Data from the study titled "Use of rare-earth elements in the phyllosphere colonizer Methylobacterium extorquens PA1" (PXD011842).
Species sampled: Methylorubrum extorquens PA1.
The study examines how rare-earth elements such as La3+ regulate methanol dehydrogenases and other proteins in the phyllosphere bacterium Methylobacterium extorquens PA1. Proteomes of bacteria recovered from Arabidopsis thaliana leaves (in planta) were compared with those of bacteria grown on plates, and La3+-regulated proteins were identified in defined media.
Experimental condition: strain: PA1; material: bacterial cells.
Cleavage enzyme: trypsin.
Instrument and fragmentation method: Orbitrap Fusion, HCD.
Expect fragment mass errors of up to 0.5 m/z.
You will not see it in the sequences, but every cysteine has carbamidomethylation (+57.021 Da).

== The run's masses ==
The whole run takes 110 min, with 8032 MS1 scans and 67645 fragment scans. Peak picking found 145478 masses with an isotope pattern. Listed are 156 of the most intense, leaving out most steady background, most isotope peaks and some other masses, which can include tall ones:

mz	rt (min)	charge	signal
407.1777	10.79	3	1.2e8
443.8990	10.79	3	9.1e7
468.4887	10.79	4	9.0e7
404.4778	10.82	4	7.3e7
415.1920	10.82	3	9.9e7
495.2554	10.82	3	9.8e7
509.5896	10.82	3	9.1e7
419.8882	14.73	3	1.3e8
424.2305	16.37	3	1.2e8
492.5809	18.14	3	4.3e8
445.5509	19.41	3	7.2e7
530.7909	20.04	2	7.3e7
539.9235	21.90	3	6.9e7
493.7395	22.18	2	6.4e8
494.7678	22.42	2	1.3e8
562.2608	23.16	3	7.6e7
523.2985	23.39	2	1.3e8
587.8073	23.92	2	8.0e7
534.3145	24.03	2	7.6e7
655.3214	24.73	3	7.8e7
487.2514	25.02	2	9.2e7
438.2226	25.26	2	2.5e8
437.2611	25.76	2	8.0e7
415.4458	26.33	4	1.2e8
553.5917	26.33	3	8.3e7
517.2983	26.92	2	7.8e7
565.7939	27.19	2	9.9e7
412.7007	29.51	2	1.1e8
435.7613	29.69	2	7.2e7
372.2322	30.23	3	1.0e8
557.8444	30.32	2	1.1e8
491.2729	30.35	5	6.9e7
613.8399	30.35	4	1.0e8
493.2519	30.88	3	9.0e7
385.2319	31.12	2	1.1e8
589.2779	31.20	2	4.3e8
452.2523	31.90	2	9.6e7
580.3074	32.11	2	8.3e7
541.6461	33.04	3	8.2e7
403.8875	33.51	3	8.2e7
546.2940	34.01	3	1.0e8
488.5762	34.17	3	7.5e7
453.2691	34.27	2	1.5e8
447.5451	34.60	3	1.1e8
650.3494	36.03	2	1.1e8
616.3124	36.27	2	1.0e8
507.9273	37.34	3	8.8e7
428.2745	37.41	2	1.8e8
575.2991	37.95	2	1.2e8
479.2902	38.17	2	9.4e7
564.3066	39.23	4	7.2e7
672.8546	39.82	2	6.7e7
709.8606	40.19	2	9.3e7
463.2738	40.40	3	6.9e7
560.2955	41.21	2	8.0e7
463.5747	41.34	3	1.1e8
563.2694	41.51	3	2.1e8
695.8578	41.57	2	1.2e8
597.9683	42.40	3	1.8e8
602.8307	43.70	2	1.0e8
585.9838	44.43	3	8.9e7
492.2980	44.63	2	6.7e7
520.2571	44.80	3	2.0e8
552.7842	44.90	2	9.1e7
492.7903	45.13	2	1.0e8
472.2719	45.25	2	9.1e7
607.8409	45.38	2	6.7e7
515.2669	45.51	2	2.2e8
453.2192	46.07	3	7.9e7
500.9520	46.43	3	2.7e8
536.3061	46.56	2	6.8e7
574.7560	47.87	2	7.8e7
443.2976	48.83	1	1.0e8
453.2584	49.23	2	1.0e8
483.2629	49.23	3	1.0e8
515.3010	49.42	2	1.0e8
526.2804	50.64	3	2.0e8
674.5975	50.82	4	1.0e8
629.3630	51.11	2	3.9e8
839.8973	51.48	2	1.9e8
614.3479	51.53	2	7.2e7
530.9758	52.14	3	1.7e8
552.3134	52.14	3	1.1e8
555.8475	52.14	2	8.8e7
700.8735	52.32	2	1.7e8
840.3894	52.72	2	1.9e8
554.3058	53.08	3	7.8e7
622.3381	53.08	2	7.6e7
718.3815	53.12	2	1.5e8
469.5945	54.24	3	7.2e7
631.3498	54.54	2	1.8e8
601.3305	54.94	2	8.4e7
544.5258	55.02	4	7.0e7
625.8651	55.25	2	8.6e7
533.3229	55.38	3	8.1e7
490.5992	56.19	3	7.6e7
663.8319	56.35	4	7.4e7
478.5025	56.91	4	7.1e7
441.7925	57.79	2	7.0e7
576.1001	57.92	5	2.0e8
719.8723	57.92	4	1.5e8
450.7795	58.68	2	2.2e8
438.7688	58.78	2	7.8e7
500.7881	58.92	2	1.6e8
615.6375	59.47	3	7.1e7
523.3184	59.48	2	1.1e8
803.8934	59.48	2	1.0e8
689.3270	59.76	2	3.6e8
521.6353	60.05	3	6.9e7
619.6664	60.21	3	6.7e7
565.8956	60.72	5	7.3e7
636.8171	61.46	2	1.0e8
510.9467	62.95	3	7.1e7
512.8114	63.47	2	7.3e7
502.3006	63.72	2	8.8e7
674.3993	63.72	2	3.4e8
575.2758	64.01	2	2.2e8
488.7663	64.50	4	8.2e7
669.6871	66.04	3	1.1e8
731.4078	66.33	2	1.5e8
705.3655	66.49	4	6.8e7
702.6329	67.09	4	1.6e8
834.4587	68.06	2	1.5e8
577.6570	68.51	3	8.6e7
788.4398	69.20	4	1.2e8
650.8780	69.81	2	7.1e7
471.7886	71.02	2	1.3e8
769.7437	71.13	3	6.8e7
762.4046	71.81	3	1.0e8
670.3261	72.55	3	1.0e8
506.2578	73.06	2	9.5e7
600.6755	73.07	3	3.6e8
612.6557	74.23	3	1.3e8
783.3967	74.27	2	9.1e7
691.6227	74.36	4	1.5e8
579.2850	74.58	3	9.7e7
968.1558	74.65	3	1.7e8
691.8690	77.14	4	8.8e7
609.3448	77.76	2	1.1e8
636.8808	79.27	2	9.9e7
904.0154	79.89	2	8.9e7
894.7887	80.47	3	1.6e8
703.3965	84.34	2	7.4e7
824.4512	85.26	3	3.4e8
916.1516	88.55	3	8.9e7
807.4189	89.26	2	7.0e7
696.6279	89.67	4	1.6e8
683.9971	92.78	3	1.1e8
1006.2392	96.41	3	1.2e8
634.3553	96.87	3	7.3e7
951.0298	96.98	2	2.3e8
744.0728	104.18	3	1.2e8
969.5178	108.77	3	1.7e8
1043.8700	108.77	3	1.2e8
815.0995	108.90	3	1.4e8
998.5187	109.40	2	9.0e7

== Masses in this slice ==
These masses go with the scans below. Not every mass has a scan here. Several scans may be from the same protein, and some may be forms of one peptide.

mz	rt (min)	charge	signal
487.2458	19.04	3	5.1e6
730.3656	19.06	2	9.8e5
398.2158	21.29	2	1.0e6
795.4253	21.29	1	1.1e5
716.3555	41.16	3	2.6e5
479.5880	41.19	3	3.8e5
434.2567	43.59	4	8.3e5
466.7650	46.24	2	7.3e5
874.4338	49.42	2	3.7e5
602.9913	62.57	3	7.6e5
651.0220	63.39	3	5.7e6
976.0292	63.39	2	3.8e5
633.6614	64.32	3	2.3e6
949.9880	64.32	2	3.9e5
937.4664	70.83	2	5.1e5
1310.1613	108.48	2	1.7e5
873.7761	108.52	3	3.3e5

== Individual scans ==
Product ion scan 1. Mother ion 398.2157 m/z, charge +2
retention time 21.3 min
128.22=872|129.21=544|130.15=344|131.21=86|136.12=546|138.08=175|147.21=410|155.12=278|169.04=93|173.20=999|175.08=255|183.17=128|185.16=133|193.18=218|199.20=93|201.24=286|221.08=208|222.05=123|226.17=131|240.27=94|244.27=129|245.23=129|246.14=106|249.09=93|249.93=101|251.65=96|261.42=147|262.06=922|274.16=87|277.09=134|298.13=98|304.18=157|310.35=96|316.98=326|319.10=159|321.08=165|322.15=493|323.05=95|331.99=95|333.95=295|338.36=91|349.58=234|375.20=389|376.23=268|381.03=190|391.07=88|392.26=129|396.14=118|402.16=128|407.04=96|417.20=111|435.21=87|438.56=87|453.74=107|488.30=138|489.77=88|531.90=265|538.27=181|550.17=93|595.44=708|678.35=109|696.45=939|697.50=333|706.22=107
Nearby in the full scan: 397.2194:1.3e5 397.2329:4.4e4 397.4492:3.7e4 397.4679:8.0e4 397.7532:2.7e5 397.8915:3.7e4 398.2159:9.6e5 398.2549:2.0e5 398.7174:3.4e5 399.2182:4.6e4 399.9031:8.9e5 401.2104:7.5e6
Identified fragments: a2+ at 173.20 | y6+ at 696.45 | y2+ at 262.06 | y5+ at 595.44 | imm. Y at 136.12 | y1+ at 147.21 | y3+ at 375.20 | y6+ 13C at 697.50 | b2+ at 201.24 | y4+ at 538.27 | y2-NH3+ at 245.23 | b2-H2O+ at 183.17 | b3-H2O+ at 240.27
Suggested sequence: VTGYLDK, probability 0.99

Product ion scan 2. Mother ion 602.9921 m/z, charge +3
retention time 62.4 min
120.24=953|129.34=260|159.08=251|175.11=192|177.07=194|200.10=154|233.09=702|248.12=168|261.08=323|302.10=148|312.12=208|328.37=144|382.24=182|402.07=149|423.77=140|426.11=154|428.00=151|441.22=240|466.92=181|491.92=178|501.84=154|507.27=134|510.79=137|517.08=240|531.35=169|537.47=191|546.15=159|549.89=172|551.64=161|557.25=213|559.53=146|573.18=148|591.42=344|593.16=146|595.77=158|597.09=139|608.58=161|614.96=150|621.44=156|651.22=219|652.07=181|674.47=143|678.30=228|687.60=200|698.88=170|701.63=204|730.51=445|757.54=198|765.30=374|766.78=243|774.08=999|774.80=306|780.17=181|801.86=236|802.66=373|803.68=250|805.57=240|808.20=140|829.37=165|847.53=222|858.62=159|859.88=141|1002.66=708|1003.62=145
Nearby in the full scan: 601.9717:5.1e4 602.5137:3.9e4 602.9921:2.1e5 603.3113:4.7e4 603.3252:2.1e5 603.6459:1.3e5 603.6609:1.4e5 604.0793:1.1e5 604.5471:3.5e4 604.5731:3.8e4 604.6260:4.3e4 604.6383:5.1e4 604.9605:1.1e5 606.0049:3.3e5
Identified fragments: y15++ at 774.08 | imm. F at 120.24 | y9+ at 1002.66 | a2+ at 233.09 | y14++ at 730.51 | y7+ at 802.66 | b2+ at 261.08 | y7+ 13C at 803.68 | b8+ at 805.57 | y16++ at 847.53 | y1+ at 175.11 | y4+ at 531.35 | y10++ at 551.64 | y9++ at 501.84 | y7++ at 402.07 | y9+ 13C at 1003.62 | b16-H2O++ at 808.20
Suggested sequence: LFSGTEAVAEGLTKVER, probability 0.99

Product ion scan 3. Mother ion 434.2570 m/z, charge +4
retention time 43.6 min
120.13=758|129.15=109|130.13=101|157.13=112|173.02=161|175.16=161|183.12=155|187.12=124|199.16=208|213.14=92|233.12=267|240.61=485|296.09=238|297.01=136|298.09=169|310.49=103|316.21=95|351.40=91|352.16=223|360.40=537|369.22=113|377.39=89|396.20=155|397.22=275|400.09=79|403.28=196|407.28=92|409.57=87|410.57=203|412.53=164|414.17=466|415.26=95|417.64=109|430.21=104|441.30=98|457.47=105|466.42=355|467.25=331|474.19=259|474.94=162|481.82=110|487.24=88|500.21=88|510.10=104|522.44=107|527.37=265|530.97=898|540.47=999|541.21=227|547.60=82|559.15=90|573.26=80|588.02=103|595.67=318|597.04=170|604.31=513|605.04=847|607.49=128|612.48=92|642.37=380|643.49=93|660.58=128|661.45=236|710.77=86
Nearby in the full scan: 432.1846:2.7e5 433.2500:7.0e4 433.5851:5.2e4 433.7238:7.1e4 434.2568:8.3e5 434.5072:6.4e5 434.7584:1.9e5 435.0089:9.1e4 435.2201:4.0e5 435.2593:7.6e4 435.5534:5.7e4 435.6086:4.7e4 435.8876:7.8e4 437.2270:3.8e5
Identified fragments: y8++ at 530.97 | imm. F at 120.13 | y5++ at 360.40 | y9++ at 604.31 | b4+ at 414.17 | b5+ at 527.37 | y7++ or y11+++ at 474.19 | b4-H2O+ at 396.20 | y1-H2O+ at 129.15 | b4+ 13C at 415.26 | y3+ at 407.28 | y11++ at 710.77
Suggested sequence: KGEVLFIIDRRPYK, probability 0.99

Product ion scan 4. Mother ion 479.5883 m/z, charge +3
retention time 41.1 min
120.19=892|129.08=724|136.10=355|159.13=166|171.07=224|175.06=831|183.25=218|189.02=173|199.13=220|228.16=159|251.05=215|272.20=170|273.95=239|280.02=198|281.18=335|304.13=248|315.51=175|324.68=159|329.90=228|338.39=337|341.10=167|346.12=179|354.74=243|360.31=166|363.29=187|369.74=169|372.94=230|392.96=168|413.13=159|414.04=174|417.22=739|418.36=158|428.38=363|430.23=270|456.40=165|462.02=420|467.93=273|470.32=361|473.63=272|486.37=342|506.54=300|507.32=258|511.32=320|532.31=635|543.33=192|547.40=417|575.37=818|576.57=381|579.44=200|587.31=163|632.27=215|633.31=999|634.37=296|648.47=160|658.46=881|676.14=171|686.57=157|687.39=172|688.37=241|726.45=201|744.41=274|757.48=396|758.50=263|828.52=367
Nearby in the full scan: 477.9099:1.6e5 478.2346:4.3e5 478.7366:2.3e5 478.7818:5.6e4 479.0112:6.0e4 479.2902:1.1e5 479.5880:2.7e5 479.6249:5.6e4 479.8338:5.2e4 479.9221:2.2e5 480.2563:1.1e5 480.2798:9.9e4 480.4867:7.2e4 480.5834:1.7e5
Identified fragments: y5+ at 633.31 | imm. F at 120.19 | y1+ at 175.06 | b5+ at 575.37 | y3+ at 417.22 | y4+ at 532.31 | b5+ 13C at 576.57 | b4+ at 428.38 | y5+ 13C at 634.37 | prec-H2O+++ at 473.63 | y2+ at 304.13 | b2+ at 228.16 | y3+ 13C at 418.36
Suggested sequence: ARLSFTQTDLER, probability 0.99

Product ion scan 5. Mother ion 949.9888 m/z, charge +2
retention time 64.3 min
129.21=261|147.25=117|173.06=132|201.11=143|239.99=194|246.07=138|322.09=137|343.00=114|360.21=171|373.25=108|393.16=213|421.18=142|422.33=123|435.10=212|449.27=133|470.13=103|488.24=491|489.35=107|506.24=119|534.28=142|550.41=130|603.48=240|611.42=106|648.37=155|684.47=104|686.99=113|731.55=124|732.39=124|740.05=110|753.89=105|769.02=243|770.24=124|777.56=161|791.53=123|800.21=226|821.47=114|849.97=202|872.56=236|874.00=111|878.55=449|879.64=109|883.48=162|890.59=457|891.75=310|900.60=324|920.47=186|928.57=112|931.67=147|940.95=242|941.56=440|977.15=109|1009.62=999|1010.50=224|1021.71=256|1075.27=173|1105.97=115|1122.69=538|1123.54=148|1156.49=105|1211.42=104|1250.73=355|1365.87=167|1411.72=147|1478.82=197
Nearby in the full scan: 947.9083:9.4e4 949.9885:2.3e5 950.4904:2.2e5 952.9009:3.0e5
Compared with scan 1, the neutral mass is about 1103.55 Da heavier. Recurring here: scan 1's b2+ and y1+. Moved by the same mass: scan 1's y2+ to 1365.87 (y12+ here), y3+ to 1478.82 (y13+ here).
Identified fragments: y9+ at 1009.62 | y10+ at 1122.69 | y5+ at 488.24 | b8+ at 890.59 | y8+ at 878.55 | y11+ at 1250.73 | y16++ at 900.60 | b8+ 13C at 891.75 | y1-H2O+ at 129.21 | b9+ at 1021.71 | prec-H2O++ at 940.95 | y6+ at 603.48 | b8-H2O+ at 872.56 | y9+ 13C at 1010.50 | y15++ at 849.97 | y13+ at 1478.82 | y3+ at 360.21 | y12+ at 1365.87 | b7+ at 777.56 | y10+ 13C at 1123.54 | b12+ at 1411.72 | b2+ at 201.11 | b4+ at 421.18 | b5+ at 534.28 | y7+ at 731.55 | y1+ at 147.25 | y14++ at 821.47 | y13++ at 740.05 | y8+ 13C at 879.64 | y5+ 13C at 489.35
Suggested sequence: VTGYLDKIMFQDGANVK, probability 0.99

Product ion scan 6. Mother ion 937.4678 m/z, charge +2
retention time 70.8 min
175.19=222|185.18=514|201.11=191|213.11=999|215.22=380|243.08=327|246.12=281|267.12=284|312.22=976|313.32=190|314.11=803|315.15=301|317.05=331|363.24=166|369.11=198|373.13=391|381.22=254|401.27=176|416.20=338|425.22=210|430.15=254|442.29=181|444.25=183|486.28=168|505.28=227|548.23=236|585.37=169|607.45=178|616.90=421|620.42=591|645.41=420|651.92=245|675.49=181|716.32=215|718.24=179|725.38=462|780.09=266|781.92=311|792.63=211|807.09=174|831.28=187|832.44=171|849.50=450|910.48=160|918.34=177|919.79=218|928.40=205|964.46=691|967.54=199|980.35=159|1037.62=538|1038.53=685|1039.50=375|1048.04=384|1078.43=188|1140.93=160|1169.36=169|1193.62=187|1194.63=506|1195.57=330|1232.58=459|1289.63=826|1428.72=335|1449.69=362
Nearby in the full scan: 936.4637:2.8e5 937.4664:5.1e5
Identified fragments: b2+ at 213.11 | b3+ at 312.22 | y14+ at 1289.63 | y10+ at 964.46 | y6+ at 620.42 | a2+ at 185.18 | y15++ at 725.38 | y13+ at 1232.58 | y9+ at 849.50 | y13++ at 616.90 | y14++ at 645.41 | y15+ at 1449.69 | y4+ at 416.20 | y3+ at 317.05 | y16++ at 781.92 | y2+ at 246.12 | y1+ at 175.19 | y8+ at 792.63 | b4+ or y9++ at 425.22 | prec-H2O++ at 928.40 | y11+ at 1078.43 | y17++ or y9-H2O+ at 831.28 | y7-NH3+ at 718.24 | b5+ at 585.37 | b9+ at 910.48
Suggested sequence: VLVLCGPGNN[Deamidated]GGDGFVAAR, probability 0.98

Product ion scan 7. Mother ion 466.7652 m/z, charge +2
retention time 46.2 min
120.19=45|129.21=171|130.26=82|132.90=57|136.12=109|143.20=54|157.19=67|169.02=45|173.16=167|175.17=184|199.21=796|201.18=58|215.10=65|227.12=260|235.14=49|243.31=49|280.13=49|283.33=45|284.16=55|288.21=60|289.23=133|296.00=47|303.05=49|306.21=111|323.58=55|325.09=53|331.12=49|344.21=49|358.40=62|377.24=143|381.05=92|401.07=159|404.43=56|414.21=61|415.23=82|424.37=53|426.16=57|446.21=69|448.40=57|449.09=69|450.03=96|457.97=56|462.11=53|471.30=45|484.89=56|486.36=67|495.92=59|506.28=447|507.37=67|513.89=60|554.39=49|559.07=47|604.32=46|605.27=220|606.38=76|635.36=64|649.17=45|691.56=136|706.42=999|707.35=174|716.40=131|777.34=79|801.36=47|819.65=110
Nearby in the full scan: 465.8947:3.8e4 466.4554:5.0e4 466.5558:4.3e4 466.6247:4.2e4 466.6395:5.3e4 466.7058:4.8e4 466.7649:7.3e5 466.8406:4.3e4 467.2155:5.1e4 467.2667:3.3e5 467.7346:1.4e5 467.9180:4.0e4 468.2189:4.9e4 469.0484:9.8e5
Identified fragments: y6+ at 706.42 | a2+ at 199.21 | y4+ at 506.28 | b2+ at 227.12 | y5+ at 605.27 | y1+ at 175.17 | y6+ 13C at 707.35 | y3+ at 377.24 | y2-NH3+ at 289.23 | y2+ at 306.21 | y7+ at 819.65 | y5+ 13C at 606.38 | y1-H2O+ at 157.19 | y4+ 13C at 507.37 | y2-H2O+ at 288.21
Suggested sequence: LLTVEAMR, probability 0.99

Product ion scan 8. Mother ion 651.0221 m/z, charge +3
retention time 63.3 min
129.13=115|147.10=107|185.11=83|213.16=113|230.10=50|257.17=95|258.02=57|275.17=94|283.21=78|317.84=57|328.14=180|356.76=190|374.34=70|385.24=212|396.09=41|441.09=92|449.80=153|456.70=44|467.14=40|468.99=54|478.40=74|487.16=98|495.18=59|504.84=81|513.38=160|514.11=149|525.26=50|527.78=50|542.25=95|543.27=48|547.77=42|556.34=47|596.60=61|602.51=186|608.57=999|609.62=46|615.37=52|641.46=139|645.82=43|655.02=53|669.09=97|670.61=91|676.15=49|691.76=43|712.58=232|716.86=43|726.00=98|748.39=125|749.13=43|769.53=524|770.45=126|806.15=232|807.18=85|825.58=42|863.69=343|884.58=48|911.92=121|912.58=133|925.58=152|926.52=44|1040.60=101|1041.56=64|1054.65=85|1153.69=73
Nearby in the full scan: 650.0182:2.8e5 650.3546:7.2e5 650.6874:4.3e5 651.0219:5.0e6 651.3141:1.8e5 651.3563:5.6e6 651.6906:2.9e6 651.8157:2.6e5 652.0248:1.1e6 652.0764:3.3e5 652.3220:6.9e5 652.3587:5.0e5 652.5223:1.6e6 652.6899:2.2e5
Identified fragments: y7+ at 769.53 | y6+ at 712.58 | y7++ at 385.24 | y6++ at 356.76 | b10++ at 513.38 | y9+ at 925.58 | y7+ 13C at 770.45 | y14++ at 748.39 | y17++ at 911.92 | b2+ at 129.13 | y1+ at 147.10 | y4+ at 487.16 | b11++ at 542.25 | y2-H2O+ at 257.17 | y2+ at 275.17 | b7+ at 670.61 | y3+ at 374.34 | y5+ at 615.37 | y9+ 13C at 926.52 | y13++ at 691.76
Suggested sequence: GAPDDLTKLNGVGPQLVQK via the M+1 peak, probability 0.90

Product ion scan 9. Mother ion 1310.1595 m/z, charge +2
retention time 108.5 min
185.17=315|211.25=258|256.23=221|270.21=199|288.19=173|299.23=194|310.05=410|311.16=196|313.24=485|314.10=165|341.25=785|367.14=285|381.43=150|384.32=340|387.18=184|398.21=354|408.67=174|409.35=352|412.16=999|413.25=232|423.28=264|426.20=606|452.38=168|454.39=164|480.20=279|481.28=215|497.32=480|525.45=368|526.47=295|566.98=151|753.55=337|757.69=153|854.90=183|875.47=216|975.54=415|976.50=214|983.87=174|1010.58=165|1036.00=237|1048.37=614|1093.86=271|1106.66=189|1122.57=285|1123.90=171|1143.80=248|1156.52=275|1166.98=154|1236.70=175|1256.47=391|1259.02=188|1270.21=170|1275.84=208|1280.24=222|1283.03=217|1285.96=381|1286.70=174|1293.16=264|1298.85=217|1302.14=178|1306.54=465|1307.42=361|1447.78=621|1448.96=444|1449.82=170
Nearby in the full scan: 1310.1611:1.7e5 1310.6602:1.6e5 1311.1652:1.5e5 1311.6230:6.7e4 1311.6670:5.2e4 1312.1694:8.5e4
Identified fragments: y3-H2O+ or a4+ at 341.25 | y13+ at 1447.78 | y19++ at 1048.37 | b5+ at 426.20 | y13+ 13C at 1448.96 | y9+ at 975.54 | b6+ at 525.45 | b2+ at 185.17 | y10+ at 1122.57 | b3+ at 256.23 | y9+ 13C at 976.50 | y2-H2O+ at 270.21 | y15++ at 854.90 | y2+ at 288.19
Suggested sequence: LAALGVPAFACTPDLFPDMMAAAIR, probability 0.90

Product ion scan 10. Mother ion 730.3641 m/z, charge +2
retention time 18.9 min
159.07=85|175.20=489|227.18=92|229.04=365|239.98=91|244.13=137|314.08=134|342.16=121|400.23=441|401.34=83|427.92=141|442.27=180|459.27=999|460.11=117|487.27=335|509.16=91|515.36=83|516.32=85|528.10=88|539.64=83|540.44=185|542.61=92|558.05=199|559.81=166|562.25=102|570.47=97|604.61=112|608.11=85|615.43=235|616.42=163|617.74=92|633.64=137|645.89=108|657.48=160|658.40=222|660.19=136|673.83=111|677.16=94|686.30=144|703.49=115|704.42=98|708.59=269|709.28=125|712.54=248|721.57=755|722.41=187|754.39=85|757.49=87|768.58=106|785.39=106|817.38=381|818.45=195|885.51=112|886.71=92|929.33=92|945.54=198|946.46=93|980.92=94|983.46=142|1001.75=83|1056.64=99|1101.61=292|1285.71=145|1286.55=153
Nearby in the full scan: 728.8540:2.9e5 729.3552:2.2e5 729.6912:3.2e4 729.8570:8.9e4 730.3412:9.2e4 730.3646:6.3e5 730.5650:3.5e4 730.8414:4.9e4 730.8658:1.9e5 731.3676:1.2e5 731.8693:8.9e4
Identified fragments: y3+ at 459.27 | prec-H2O++ at 721.57 | y1+ at 175.20 | b3+ at 229.04 | y5-NH3+ or a7+ at 658.40 | b6+ at 558.05 | y3-NH3+ at 442.27 | y9++ at 559.81 | b12+ at 1285.71 | b7+ at 686.30 | b10-H2O+ at 983.46 | a4+ or y2-NH3+ at 314.08 | b4+ at 342.16 | y3+ 13C at 460.11 | y7-NH3+ at 885.51 | b8+ at 785.39 | y8++ at 516.32
Suggested sequence: GGNISEQVTDQRR, probability 0.99

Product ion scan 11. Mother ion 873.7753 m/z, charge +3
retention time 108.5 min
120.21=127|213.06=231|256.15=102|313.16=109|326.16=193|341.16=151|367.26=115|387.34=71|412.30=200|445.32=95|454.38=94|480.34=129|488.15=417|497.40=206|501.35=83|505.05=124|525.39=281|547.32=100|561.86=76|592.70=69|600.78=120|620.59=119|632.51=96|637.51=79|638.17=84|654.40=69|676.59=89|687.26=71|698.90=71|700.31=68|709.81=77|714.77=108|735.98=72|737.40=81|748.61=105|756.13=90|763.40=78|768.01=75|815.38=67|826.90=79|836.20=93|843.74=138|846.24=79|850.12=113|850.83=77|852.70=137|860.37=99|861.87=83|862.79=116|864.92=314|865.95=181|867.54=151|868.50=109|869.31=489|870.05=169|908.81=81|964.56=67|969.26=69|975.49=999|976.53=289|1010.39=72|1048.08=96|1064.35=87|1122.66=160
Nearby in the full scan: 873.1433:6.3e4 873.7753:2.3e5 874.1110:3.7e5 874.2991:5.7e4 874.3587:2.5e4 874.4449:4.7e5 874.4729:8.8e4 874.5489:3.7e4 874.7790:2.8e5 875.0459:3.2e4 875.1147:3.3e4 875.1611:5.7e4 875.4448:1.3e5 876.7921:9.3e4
The same neutral mass as scan 9, in a different charge state and at about the same time. Recurring here: that scan's b3+, b6+, y9+, y10+ and y19++.
Identified fragments: y9+ at 975.49 | y9++ at 488.15 | y9+ 13C at 976.53 | b6+ at 525.39 | a6+ at 497.40 | y4-H2O+ at 412.30 | y10+ at 1122.66 | imm. F at 120.21 | b3+ at 256.15 | y8-H2O+ at 860.37 | y19++ at 1048.08 | y6+ at 632.51 | y5+ at 501.35 | y7+ at 763.40 | y10++ at 561.86
Suggested sequence: LAALGVPAFACTPDLFPDMMAAAIR, probability 0.90

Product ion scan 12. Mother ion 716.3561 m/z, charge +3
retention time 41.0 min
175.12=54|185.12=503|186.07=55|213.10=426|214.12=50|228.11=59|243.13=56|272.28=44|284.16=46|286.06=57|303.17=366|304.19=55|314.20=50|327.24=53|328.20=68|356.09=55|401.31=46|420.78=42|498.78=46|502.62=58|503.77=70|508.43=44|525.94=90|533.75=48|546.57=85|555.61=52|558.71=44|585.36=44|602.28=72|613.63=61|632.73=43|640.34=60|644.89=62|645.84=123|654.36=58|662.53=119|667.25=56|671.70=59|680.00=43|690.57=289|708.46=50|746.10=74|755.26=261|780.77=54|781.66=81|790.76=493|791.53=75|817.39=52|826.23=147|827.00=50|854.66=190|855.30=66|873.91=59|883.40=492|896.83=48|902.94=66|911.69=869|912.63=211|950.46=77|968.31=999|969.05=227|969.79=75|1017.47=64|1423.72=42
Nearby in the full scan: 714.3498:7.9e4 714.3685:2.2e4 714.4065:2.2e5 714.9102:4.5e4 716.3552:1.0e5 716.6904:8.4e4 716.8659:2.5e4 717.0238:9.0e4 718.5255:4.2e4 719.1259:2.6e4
Identified fragments: y19++ at 968.31 | y18++ at 911.69 | a2+ at 185.12 | y14++ at 790.76 | y17++ at 883.40 | b2+ at 213.10 | y2+ at 303.17 | y12++ at 690.57 | y13++ at 755.26 | y16++ at 854.66 | y15++ at 826.23 | y19+++ at 645.84 | y14-H2O++ or y14-NH3++ at 781.66 | y20++ at 1017.47 | y2-NH3+ at 286.06 | y1+ at 175.12
Suggested sequence: LVLGGGAAEGTGCTLSERDQR, probability 0.99

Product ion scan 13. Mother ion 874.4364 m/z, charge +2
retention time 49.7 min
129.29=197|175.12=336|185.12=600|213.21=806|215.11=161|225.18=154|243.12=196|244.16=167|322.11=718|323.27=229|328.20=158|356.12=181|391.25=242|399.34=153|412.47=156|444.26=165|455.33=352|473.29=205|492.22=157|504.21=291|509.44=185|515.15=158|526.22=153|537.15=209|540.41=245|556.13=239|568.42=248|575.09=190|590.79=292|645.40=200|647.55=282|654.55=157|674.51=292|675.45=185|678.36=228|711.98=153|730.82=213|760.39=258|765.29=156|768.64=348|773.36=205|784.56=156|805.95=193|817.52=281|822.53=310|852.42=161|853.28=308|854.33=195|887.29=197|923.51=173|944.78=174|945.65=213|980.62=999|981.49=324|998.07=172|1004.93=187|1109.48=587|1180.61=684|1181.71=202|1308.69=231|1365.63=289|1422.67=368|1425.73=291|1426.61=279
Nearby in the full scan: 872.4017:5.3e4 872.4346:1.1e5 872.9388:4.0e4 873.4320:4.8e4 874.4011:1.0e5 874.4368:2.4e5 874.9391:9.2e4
Relative to scan 12, the neutral mass is about 399.19 Da lighter. Shared peaks include scan 12's b2+ and y1+. Moved by the same mass, divided by the ion's charge: that scan's y14++ to 590.79 (y11++ here), y18++ to 711.98 (y15++ here), y19++ to 768.64 (y16++ here).
Identified fragments: y9+ at 980.62 | b2+ at 213.21 | y11+ at 1180.61 | a2+ at 185.12 | y10+ at 1109.48 | y15+ at 1422.67 | y16++ at 768.64 | y1+ at 175.12 | y9+ 13C at 981.49 | y7+ at 822.53 | y11++ at 590.79 | y14-H2O++ at 674.51 | y4+ at 504.21 | y14+ at 1365.63 | b7+ at 568.42 | a7+ at 540.41 | y3+ at 391.25 | y13+ at 1308.69 | y11+ 13C at 1181.71 | y8+ at 923.51 | y6+ at 765.29 | y15++ at 711.98
Suggested sequence: LVLGGGAAEGTGCTLSER, probability 0.99

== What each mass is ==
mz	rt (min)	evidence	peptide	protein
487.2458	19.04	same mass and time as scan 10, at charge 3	GGNISEQVTDQRR	RND efflux transporter, MFP subunit (A0A1P8QN76)
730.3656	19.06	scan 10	GGNISEQVTDQRR	RND efflux transporter, MFP subunit (A0A1P8QN76)
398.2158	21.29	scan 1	VTGYLDK	RND efflux transporter, MFP subunit (A0A1P8QN76)
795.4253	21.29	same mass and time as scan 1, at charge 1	VTGYLDK	RND efflux transporter, MFP subunit (A0A1P8QN76)
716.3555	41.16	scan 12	LVLGGGAAEGTGCTLSERDQR	VWA domain-containing protein (A0AAX3WM68)
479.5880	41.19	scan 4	ARLSFTQTDLER	RND efflux transporter, MFP subunit (A0A1P8QN76)
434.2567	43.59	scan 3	KGEVLFIIDRRPYK	RND efflux transporter, MFP subunit (A0A1P8QN76)
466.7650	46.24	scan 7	LLTVEAMR	nnrE
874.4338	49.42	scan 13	LVLGGGAAEGTGCTLSER	VWA domain-containing protein (A0AAX3WM68)
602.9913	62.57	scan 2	LFSGTEAVAEGLTKVER	nnrE
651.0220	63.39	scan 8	GAPDDLTKLNGVGPQLVQK via the M+1 peak	rpsB
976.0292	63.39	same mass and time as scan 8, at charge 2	GAPDDLTKLNGVGPQLVQK via the M+1 peak	rpsB
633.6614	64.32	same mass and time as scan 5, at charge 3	VTGYLDKIMFQDGANVK	RND efflux transporter, MFP subunit (A0A1P8QN76)
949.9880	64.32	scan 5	VTGYLDKIMFQDGANVK	RND efflux transporter, MFP subunit (A0A1P8QN76)
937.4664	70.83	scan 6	VLVLCGPGNN[Deamidated]GGDGFVAAR	a variant or close relative of nnrE
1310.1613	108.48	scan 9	LAALGVPAFACTPDLFPDMMAAAIR	VWA domain-containing protein (A0AAX3WM68)
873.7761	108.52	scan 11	LAALGVPAFACTPDLFPDMMAAAIR	VWA domain-containing protein (A0AAX3WM68)

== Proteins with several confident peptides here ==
- Scans 1, 3, 4, 5 and 10: 5 peptides of RND efflux transporter, MFP subunit (TK0001_0802, A0A1P8QN76, Methylorubrum extorquens). These scans cover residues 69-99, 114-125 and 132-144 of its 381 residues.
- Scans 2, 6 and 7: 3 peptides of Bifunctional NAD(P)H-hydrate repair enzyme (nnrE, A0AAX3WP31, Methylorubrum extorquens) or of its close relatives.
- Scans 9, 11, 12 and 13: 3 peptides of VWA domain-containing protein (KEC54_08725, A0AAX3WM68, Methylorubrum extorquens). These scans cover residues 14-34 and 341-365 of its 387 residues.